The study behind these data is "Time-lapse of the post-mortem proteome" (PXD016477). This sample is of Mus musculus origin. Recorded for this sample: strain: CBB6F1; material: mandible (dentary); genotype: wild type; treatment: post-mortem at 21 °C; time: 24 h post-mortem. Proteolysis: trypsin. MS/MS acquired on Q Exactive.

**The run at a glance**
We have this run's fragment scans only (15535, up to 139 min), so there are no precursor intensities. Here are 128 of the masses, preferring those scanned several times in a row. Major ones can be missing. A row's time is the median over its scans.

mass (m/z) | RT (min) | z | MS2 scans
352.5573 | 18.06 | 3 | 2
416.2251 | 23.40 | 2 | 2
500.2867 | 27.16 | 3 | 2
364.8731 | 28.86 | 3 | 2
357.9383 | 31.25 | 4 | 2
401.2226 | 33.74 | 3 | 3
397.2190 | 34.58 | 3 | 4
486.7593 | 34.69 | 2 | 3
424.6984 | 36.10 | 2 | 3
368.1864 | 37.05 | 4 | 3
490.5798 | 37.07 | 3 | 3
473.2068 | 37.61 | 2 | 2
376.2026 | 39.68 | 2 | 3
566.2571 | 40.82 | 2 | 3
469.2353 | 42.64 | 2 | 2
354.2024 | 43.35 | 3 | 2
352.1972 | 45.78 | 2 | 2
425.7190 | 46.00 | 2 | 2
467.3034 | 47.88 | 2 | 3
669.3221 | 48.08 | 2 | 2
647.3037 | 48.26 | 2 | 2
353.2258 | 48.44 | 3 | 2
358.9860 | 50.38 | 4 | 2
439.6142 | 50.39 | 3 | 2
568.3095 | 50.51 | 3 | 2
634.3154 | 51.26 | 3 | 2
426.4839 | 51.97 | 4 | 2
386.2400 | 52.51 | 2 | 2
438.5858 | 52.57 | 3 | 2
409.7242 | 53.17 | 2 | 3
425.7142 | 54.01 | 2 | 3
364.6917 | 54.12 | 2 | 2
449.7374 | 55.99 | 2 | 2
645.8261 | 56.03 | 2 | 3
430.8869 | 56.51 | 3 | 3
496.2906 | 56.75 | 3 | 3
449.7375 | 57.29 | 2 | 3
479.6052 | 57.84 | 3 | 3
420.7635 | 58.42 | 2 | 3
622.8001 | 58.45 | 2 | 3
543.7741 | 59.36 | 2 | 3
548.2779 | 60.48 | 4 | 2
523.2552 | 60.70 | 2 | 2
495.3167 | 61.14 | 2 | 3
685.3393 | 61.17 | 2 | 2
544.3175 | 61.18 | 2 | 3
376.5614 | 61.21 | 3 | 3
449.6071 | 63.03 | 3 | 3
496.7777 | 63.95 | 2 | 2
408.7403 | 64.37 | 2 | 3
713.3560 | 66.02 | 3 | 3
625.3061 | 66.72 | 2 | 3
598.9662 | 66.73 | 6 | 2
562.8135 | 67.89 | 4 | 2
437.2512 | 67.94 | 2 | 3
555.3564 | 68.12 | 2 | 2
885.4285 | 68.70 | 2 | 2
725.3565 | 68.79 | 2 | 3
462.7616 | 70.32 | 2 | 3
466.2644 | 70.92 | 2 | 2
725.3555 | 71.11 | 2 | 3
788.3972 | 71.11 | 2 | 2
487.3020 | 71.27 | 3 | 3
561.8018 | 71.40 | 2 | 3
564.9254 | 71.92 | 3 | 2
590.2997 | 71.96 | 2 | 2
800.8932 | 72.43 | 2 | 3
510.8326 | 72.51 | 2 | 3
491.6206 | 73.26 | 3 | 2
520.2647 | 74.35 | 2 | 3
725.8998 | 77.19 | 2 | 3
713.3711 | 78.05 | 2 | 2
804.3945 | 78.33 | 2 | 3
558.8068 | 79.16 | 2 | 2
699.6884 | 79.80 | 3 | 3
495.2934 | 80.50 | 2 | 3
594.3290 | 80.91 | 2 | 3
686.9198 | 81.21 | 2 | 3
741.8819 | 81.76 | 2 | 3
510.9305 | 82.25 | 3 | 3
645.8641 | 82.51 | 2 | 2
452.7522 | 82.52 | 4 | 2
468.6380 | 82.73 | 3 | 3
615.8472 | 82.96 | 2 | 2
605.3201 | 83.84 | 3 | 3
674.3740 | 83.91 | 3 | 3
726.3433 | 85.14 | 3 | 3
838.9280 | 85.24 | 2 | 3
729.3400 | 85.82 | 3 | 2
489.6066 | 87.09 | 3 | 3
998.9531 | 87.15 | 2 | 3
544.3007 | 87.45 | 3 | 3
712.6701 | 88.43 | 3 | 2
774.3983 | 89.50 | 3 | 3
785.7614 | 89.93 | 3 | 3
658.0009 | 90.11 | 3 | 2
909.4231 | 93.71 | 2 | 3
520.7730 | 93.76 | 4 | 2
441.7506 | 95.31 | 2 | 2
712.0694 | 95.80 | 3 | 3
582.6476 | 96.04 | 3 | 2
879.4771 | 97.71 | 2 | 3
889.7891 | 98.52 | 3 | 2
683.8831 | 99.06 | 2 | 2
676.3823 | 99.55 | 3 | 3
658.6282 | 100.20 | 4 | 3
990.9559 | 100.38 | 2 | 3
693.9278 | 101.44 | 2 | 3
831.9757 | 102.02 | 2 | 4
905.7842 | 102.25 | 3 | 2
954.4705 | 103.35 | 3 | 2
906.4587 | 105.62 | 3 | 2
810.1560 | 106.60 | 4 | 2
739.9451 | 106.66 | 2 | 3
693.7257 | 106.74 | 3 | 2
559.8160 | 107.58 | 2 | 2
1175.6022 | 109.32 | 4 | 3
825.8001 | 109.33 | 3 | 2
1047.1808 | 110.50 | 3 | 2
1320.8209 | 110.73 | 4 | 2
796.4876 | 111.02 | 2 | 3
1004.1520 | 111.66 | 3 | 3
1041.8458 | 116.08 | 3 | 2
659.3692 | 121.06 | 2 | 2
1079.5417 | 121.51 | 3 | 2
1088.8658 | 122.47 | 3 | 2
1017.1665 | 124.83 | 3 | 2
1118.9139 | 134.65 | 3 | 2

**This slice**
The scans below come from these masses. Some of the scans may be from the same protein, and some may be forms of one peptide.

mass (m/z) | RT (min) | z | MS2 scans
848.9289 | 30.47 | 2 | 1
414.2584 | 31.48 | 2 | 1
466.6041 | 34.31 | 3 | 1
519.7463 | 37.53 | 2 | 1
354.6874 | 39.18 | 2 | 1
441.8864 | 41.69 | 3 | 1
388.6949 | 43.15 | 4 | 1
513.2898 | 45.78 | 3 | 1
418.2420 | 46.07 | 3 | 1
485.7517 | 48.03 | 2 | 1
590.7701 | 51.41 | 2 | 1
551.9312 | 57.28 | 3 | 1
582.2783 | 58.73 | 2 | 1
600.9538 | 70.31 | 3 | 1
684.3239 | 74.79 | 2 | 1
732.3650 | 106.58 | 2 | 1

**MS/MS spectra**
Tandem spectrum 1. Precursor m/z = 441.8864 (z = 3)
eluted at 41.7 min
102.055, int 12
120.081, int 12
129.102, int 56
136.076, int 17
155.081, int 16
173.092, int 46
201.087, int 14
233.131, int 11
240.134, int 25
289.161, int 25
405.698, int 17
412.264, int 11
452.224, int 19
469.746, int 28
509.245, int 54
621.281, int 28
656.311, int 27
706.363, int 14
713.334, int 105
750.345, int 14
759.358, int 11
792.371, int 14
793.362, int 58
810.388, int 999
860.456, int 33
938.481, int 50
Top candidate: AEGQKPGFGYGGR
Est. probability: 99%
Protein: Isoform 4 of Myelin basic protein (Mbp, P04370-4) (or a close relative)
Assigned peaks: 810.388 -> y8, 713.334 -> y7, 793.362 -> y8-NH3, 509.245 -> y5, 938.481 -> y9, 173.092 -> a2, 469.746 -> y9++, 656.311 -> y6, 289.161 -> y3, 452.224 -> y4, 405.698 -> y8++, 136.076 -> imm(Y), 155.081 -> int PG, 201.087 -> b2, 102.055 -> imm(E), 120.081 -> imm(F)

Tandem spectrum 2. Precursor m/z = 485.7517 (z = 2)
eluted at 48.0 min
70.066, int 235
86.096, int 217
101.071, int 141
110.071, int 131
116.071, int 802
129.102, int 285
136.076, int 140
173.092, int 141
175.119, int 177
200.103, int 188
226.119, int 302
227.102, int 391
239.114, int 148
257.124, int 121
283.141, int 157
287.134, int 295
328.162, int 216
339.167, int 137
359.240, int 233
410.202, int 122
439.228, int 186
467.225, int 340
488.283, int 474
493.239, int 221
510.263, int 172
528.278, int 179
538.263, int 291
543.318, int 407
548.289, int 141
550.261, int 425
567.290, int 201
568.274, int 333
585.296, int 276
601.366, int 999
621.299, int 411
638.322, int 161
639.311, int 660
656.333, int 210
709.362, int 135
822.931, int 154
Top candidate: TANLGAGAAQP
Est. probability: 99%
Protein: Apolipoprotein E (Apoe, P08226)
Assigned peaks: 116.071 -> y1, 639.311 -> b8-NH3, 227.102 -> y2-NH3, 568.274 -> b7-NH3, 226.119 -> y2-H2O, 287.134 -> b3, 585.296 -> b7, 70.066 -> imm(P), 86.096 -> imm(L/I), 328.162 -> int GAAQ, 656.333 -> b8, 567.290 -> b7-H2O, 200.103 -> int AQ, 439.228 -> b5-H2O, 528.278 -> b6, 510.263 -> b6-H2O, 638.322 -> b8-H2O, 101.071 -> imm(Q), 173.092 -> b2, 709.362 -> b9-H2O, 257.124 -> int GAGA

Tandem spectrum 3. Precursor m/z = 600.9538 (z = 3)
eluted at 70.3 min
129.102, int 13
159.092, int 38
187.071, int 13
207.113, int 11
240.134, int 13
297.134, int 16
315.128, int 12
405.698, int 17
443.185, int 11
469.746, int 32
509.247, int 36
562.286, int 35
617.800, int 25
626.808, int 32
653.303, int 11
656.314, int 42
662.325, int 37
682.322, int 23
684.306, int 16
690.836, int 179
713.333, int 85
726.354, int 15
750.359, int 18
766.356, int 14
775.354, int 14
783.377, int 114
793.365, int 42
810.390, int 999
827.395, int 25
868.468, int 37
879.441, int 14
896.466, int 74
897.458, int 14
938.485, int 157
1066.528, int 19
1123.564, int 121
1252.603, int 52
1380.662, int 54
Relative to scan 1, this peptide measures about 477.20 Da heavier. The peaks in common include scan 1's y5, y6, y7, y8, y8++, y9 and y9++.
Top candidate: FSWGAEGQKPGFGYGGR
Est. probability: 99%
Protein: Isoform 4 of Myelin basic protein (Mbp, P04370-4) (or a close relative)
Assigned peaks: 810.390 -> y8, 690.836 -> y14++, 938.485 -> y9, 1123.564 -> y11, 713.333 -> y7, 1380.662 -> y14, 1252.603 -> y12, 656.314 -> y6, 793.365 -> y8-NH3, 159.092 -> imm(W), 662.325 -> y13++, 509.247 -> y5, 562.286 -> y11++, 626.808 -> y12++, 469.746 -> y9++, 827.395 -> y16++, 617.800 -> y12-H2O++, 682.322 -> y14-NH3++, 405.698 -> y8++, 187.071 -> int EG, 315.128 -> int EGQ, 207.113 -> a2

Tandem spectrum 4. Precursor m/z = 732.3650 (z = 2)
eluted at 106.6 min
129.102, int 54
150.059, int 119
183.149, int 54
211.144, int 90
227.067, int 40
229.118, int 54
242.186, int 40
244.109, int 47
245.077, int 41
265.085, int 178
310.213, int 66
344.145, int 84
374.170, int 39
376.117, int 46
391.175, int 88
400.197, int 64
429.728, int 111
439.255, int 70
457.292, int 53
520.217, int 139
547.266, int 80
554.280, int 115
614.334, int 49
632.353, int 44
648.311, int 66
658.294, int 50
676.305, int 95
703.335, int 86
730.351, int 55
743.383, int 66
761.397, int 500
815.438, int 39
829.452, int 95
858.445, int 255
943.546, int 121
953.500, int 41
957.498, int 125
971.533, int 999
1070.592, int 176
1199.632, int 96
Top candidate: LKGWFEPIVEDM
Est. probability: 99%
Protein: Apolipoprotein E (Apoe, P08226)
Assigned peaks: 971.533 -> b8, 761.397 -> b6, 858.445 -> b7, 265.085 -> y2, 1070.592 -> b9, 520.217 -> int GWFE, 150.059 -> y1, 554.280 -> int PIVED, 429.728 -> b7++, 1199.632 -> b10, 211.144 -> int PI, 391.175 -> int GWF, 703.335 -> y6, 344.145 -> int VED, 439.255 -> int EPIV, 743.383 -> b6-H2O, 310.213 -> int PIV, 183.149 -> int PI-CO, 229.118 -> int VE, 614.334 -> b5-H2O, 244.109 -> int GW, 376.117 -> y3-H2O, 632.353 -> b5, 245.077 -> int ED, 227.067 -> int ED-H2O, 242.186 -> b2, 374.170 -> int FEP

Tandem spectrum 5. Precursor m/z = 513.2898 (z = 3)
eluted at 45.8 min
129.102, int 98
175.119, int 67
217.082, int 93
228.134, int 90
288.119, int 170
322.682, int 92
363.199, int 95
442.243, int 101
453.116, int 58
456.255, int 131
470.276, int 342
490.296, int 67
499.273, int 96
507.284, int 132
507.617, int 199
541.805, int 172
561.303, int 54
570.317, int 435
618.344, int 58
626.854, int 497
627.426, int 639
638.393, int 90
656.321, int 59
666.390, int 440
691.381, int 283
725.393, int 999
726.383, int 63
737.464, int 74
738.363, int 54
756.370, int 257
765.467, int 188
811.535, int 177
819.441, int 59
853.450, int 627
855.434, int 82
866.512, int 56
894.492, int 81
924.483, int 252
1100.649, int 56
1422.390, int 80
Top candidate: ERLGPLVEQGRQR
Est. probability: 99%
Protein: Apolipoprotein E (Apoe, P08226)
Assigned peaks: 626.854 -> y11++, 666.390 -> b6, 570.317 -> y10++, 470.276 -> y12+++, 756.370 -> y6-NH3, 507.617 -> p-NH3+++, 765.467 -> b7, 541.805 -> y9++, 507.284 -> p-H2O+++, 456.255 -> b4, 499.273 -> y4-NH3, 322.682 -> y5++, 638.393 -> a6, 855.434 -> y7-NH3, 894.492 -> b8, 737.464 -> a7, 175.119 -> y1, 618.344 -> b11++, 866.512 -> a8, 561.303 -> y10-H2O++

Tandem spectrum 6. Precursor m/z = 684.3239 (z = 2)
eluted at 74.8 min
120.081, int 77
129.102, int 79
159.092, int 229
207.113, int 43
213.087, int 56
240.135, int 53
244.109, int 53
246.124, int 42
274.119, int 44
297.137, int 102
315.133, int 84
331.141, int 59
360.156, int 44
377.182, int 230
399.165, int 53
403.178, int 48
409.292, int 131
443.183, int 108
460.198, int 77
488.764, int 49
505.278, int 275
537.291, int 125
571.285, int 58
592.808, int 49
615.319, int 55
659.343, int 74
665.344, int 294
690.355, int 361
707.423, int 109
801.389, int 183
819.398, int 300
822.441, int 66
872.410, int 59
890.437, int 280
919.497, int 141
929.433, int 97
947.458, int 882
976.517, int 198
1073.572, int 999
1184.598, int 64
Compared with scan 3, the neutral mass is about 433.21 Da lighter. Shifted by that mass: scan 3's y8 to 377.182 (y4 here), y9 to 505.278 (y5 here), y11 to 690.355 (y7 here), y12 to 819.398 (y8 here), y14 to 947.458 (y10 here).
Top candidate: FSWGAEGQKPGFG
Est. probability: 99%
Protein: Isoform 4 of Myelin basic protein (Mbp, P04370-4) (or a close relative)
Assigned peaks: 947.458 -> y10, 690.355 -> y7, 819.398 -> y8, 890.437 -> y9, 505.278 -> y5, 377.182 -> y4, 159.092 -> imm(W), 801.389 -> y8-H2O, 120.081 -> imm(F), 460.198 -> b4-H2O, 331.141 -> int SWG, 244.109 -> int WG, 403.178 -> b3-H2O, 274.119 -> int SW, 207.113 -> a2, 246.124 -> int SW-CO

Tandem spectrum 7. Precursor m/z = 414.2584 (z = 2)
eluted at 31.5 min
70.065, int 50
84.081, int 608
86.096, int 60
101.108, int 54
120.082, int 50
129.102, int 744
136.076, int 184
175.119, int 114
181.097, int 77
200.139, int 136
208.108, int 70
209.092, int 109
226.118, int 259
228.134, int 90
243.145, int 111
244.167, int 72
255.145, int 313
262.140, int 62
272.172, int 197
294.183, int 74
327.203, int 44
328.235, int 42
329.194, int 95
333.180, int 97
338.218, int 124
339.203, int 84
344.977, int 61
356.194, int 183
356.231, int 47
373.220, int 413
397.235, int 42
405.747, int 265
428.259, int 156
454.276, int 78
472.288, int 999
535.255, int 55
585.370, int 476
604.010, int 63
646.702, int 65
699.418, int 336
Top candidate: KNIVTPR
Est. probability: 99%
Protein: Isoform 4 of Myelin basic protein (Mbp, P04370-4) (or a close relative)
Assigned peaks: 472.288 -> y4, 84.081 -> imm(K-NH3), 585.370 -> y5, 373.220 -> y3, 699.418 -> y6, 255.145 -> y2-NH3, 405.747 -> p-NH3++, 226.118 -> b2-NH3, 272.172 -> y2, 356.194 -> y3-NH3, 338.218 -> b3-H2O, 175.119 -> y1, 243.145 -> b2, 228.134 -> y4-NH3++, 339.203 -> b3-NH3, 454.276 -> y4-H2O, 86.096 -> imm(L/I), 101.108 -> a1, 70.065 -> imm(P), 356.231 -> b3, 327.203 -> b6++, 328.235 -> a3

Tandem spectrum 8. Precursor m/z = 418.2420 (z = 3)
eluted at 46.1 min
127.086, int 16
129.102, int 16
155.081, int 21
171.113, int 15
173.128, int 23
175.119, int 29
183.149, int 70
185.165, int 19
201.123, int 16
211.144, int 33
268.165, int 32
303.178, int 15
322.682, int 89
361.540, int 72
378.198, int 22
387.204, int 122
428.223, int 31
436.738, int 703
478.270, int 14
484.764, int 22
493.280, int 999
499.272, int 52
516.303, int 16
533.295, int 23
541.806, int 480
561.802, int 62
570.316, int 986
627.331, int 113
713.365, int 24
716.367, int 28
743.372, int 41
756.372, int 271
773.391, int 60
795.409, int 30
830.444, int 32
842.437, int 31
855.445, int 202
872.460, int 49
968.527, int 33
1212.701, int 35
Relative to scan 5, the neutral mass is about 285.14 Da lighter. Shared peaks include scan 5's y1, y5++, y9++ and y10++. Moved by the same mass: that scan's b4 to 171.113 (b2 here).
Top candidate: LGPLVEQGRQR
Est. probability: 99%
Protein: Apolipoprotein E (Apoe, P08226)
Assigned peaks: 493.280 -> y8++, 570.316 -> y10++, 436.738 -> y7++, 541.806 -> y9++, 756.372 -> y6-NH3, 855.445 -> y7-NH3, 387.204 -> y6++, 627.331 -> y5-NH3, 322.682 -> y5++, 361.540 -> y9+++, 183.149 -> int PL-CO, 561.802 -> y10-NH3++, 499.272 -> y4-NH3, 968.527 -> y8-NH3, 211.144 -> int PL, 268.165 -> b3, 428.223 -> y7-NH3++, 175.119 -> y1, 533.295 -> y9-NH3++, 378.198 -> y6-H2O++, 484.764 -> y8-NH3++, 155.081 -> int GP, 127.086 -> int GP-CO, 516.303 -> y4, 303.178 -> y2, 171.113 -> b2

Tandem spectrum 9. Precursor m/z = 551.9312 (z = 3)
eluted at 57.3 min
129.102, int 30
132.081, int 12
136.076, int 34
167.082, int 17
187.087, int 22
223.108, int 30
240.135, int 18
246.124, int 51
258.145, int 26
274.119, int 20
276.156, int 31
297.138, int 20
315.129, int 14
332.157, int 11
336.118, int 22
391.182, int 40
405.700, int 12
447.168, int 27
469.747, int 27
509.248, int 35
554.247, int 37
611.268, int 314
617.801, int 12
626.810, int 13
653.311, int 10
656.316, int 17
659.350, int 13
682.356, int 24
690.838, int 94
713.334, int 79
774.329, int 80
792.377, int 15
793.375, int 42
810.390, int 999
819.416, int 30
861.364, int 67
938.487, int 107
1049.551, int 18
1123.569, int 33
Compared with scan 3, this peptide measures about 147.07 Da lighter. Shared peaks include scan 3's y7, y8, y8++, y9, y9++, y11, y12++ and y14++.
Top candidate: SWGAEGQKPGFGYGGR
Est. probability: 99%
Protein: Isoform 4 of Myelin basic protein (Mbp, P04370-4) (or a close relative)
Assigned peaks: 810.390 -> y8, 938.487 -> y9, 690.838 -> y14++, 713.334 -> y7, 246.124 -> a2, 509.248 -> y5, 136.076 -> imm(Y), 1123.569 -> y11, 469.747 -> y9++, 274.119 -> b2, 656.316 -> y6, 315.129 -> int EGQ, 626.810 -> y12++, 405.700 -> y8++, 617.801 -> y12-H2O++

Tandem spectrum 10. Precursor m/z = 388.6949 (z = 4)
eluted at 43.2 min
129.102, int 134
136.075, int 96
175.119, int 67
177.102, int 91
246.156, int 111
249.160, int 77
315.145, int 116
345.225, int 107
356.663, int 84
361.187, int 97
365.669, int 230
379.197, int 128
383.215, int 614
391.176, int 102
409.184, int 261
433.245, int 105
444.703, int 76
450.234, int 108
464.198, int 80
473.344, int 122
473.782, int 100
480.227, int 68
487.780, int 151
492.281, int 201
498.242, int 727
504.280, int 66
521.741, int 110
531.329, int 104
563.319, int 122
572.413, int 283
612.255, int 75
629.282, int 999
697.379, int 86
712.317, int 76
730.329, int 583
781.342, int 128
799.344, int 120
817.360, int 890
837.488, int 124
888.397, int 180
Top candidate: SKYLATASTMDHAR
Est. probability: 99%
Protein: Isoform 4 of Myelin basic protein (Mbp, P04370-4) (or a close relative)
Assigned peaks: 629.282 -> y5, 817.360 -> y7, 498.242 -> y4, 383.215 -> y3, 730.329 -> y6, 409.184 -> y7++, 365.669 -> y6++, 492.281 -> b4, 888.397 -> y8, 379.197 -> b3, 563.319 -> b5, 799.344 -> y7-H2O, 315.145 -> y5++, 246.156 -> y2, 521.741 -> y10-H2O++, 361.187 -> b3-H2O, 136.075 -> imm(Y), 356.663 -> y6-H2O++, 444.703 -> y8++, 712.317 -> y6-H2O, 612.255 -> y5-NH3, 480.227 -> y4-H2O, 175.119 -> y1

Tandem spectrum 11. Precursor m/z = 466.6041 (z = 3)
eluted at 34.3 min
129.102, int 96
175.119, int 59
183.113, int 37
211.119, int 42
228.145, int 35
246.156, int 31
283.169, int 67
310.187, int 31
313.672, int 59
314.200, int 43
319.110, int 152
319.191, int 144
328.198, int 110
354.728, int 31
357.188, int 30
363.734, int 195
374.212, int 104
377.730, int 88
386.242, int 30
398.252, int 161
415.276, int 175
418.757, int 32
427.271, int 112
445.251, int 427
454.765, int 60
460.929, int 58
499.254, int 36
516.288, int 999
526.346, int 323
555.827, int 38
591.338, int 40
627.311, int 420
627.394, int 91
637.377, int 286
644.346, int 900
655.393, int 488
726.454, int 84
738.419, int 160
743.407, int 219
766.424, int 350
Top candidate: ARLGKEVQAAQAR
Est. probability: 99%
Protein: Apolipoprotein E (Apoe, P08226)
Assigned peaks: 516.288 -> y5, 644.346 -> y6, 655.393 -> b6, 445.251 -> y4, 526.346 -> b5, 637.377 -> b6-H2O, 743.407 -> y7, 398.252 -> b4, 319.191 -> b6-H2O++, 328.198 -> b6++, 374.212 -> y3, 627.394 -> a6, 377.730 -> b7++, 175.119 -> y1, 460.929 -> p-NH3+++, 211.119 -> b2-NH3, 228.145 -> b2, 246.156 -> y2, 357.188 -> y3-NH3

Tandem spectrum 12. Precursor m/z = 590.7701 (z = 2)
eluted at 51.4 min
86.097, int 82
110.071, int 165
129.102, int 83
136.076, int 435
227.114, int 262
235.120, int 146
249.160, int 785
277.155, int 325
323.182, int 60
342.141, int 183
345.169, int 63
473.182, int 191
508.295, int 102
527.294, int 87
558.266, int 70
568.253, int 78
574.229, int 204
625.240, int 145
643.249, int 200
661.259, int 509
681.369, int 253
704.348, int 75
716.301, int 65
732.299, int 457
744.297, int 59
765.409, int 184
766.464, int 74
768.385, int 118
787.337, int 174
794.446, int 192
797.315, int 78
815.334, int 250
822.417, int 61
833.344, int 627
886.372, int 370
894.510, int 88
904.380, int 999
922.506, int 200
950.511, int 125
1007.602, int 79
Top candidate: YLATASTMDHA
Est. probability: 99%
Protein: Isoform 4 of Myelin basic protein (Mbp, P04370-4) (or a close relative)
Assigned peaks: 904.380 -> y9, 249.160 -> a2, 833.344 -> y8, 661.259 -> y6, 732.299 -> y7, 136.076 -> imm(Y), 886.372 -> y9-H2O, 277.155 -> b2, 227.114 -> y2, 815.334 -> y8-H2O, 574.229 -> y5, 643.249 -> y6-H2O, 473.182 -> y4, 342.141 -> y3, 110.071 -> imm(H), 86.097 -> imm(L/I)

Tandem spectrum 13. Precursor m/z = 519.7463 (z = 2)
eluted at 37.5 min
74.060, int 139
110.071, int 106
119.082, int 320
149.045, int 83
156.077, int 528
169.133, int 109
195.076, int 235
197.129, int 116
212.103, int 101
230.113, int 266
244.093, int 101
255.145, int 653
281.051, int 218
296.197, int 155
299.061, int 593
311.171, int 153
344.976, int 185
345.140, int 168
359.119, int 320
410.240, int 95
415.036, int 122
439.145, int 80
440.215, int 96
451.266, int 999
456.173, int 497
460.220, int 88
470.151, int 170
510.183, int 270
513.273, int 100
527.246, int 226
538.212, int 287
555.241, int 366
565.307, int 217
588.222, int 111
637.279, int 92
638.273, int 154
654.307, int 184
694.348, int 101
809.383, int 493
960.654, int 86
Top candidate: TQDENPVVH
Est. probability: 99%
Protein: Isoform 4 of Myelin basic protein (Mbp, P04370-4) (or a close relative)
Assigned peaks: 451.266 -> y4, 255.145 -> y2, 156.077 -> y1, 456.173 -> b4-H2O, 809.383 -> y7, 359.119 -> int DEN, 230.113 -> b2, 565.307 -> y5, 345.140 -> b3, 296.197 -> int PVV, 311.171 -> int NPV, 74.060 -> a1, 197.129 -> int PV, 588.222 -> b5, 169.133 -> int PV-CO, 110.071 -> imm(H), 244.093 -> int QD, 212.103 -> b2-H2O, 694.348 -> y6, 440.215 -> int ENPV, 410.240 -> int NPVV, 460.220 -> y8-H2O++

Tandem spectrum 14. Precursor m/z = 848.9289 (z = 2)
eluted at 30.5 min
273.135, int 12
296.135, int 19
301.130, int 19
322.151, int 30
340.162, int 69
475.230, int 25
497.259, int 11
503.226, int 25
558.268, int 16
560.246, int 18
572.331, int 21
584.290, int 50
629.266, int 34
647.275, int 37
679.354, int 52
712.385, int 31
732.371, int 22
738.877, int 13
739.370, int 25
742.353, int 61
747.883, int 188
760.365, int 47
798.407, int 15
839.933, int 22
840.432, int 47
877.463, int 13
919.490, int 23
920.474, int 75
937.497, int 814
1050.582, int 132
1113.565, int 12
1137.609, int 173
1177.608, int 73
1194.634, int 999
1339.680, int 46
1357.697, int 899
Top candidate: TTHYGSLPQKSQHGR
Est. probability: 99%
Protein: Isoform 4 of Myelin basic protein (Mbp, P04370-4) (or a close relative)
Assigned peaks: 1194.634 -> y11, 1357.697 -> y12, 937.497 -> y8, 747.883 -> y13++, 1137.609 -> y10, 1050.582 -> y9, 920.474 -> y8-NH3, 1177.608 -> y11-NH3, 340.162 -> b3, 742.353 -> b7-H2O, 679.354 -> y12++, 584.290 -> y5, 760.365 -> b7, 1339.680 -> y12-H2O, 647.275 -> b6, 629.266 -> b6-H2O, 712.385 -> y6, 322.151 -> b3-H2O, 739.370 -> y13-NH3++, 503.226 -> b4, 475.230 -> a4, 919.490 -> y8-H2O, 839.933 -> p-H2O++, 732.371 -> a7, 301.130 -> int HY, 560.246 -> b5, 798.407 -> y14++, 738.877 -> y13-H2O++, 1113.565 -> b10, 273.135 -> int HY-CO, 497.259 -> y4

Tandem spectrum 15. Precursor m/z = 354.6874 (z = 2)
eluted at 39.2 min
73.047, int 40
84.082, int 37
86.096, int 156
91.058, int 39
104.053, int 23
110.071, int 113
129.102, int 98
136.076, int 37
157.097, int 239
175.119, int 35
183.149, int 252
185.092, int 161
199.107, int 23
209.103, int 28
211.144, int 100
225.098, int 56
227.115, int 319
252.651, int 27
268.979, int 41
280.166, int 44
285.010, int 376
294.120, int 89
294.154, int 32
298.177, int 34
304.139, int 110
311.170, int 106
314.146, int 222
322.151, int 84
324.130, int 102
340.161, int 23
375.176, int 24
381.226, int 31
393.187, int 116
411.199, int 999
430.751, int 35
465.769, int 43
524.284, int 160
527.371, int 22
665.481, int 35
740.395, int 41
Top candidate: SPLPSHA
Est. probability: 99%
Protein: Isoform 4 of Myelin basic protein (Mbp, P04370-4)
Assigned peaks: 411.199 -> y4, 227.115 -> y2, 183.149 -> int PL-CO, 157.097 -> a2, 314.146 -> y3, 185.092 -> b2, 524.284 -> y5, 86.096 -> imm(L/I), 393.187 -> y4-H2O, 110.071 -> imm(H), 304.139 -> int PSH-H2O, 311.170 -> y6++, 211.144 -> int PL, 322.151 -> int PSH, 225.098 -> int SH, 280.166 -> b3-H2O, 298.177 -> b3, 209.103 -> y2-H2O

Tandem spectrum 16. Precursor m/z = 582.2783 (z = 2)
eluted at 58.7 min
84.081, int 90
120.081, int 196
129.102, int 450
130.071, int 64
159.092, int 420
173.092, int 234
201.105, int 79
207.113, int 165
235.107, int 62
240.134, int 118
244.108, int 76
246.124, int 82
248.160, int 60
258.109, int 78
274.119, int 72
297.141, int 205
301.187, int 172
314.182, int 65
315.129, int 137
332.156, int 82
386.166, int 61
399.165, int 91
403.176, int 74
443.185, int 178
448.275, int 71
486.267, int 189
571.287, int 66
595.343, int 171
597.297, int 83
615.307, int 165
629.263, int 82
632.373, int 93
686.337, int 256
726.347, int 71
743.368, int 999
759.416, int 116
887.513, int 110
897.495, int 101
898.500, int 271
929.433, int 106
Relative to scan 6, this peptide measures about 204.09 Da lighter. Shifted by that mass: scan 6's y4 to 173.092 (y2 here), y5 to 301.187 (y3 here), y7 to 486.267 (y5 here), y8 to 615.307 (y6 here), y9 to 686.337 (y7 here).
Top candidate: FSWGAEGQKPG
Est. probability: 99%
Protein: Isoform 4 of Myelin basic protein (Mbp, P04370-4) (or a close relative)
Assigned peaks: 743.368 -> y8, 159.092 -> imm(W), 686.337 -> y7, 173.092 -> y2, 120.081 -> imm(F), 486.267 -> y5, 301.187 -> y3, 615.307 -> y6, 207.113 -> a2, 315.129 -> int EGQ, 929.433 -> y9, 84.081 -> imm(K-NH3), 597.297 -> y6-H2O, 246.124 -> int SW-CO, 258.109 -> int GAE, 244.108 -> int WG, 403.176 -> b3-H2O, 274.119 -> int SW, 726.347 -> y8-NH3, 314.182 -> int GQK, 235.107 -> b2, 386.166 -> int AEGQ

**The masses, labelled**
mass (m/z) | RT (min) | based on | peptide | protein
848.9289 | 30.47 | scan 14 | TTHYGSLPQKSQHGR | Mbp (or a close relative)
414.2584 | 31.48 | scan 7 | KNIVTPR | Mbp (or a close relative)
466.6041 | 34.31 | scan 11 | ARLGKEVQAAQAR | Apoe
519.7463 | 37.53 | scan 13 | TQDENPVVH | Mbp (or a close relative)
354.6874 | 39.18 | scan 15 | SPLPSHA | Mbp
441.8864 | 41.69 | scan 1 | AEGQKPGFGYGGR | Mbp (or a close relative)
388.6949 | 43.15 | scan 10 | SKYLATASTMDHAR | Mbp (or a close relative)
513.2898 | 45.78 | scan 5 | ERLGPLVEQGRQR | Apoe
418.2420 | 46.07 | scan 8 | LGPLVEQGRQR | Apoe
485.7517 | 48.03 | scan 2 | TANLGAGAAQP | Apoe
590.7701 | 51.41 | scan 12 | YLATASTMDHA | Mbp (or a close relative)
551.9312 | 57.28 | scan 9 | SWGAEGQKPGFGYGGR | Mbp (or a close relative)
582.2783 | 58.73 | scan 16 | FSWGAEGQKPG | Mbp (or a close relative)
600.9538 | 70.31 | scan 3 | FSWGAEGQKPGFGYGGR | Mbp (or a close relative)
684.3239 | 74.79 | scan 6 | FSWGAEGQKPGFG | Mbp (or a close relative)
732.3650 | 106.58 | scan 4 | LKGWFEPIVEDM | Apoe

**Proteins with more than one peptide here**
- Scans 1, 3, 6, 7, 9, 10, 12, 13, 14, 15 and 16: 11 peptides of Isoform 4 of Myelin basic protein (Mbp, P04370-4). These scans cover residues 11-24, 66-72, 89-112, 115-121 and 138-154 of its 195 residues. 10 of the peptides could also come from a close relative.
- Scans 2, 4, 5, 8 and 11: 5 peptides of Apolipoprotein E (Apoe, P08226). These scans cover residues 101-113, 189-212 and 271-282 of its 311 residues.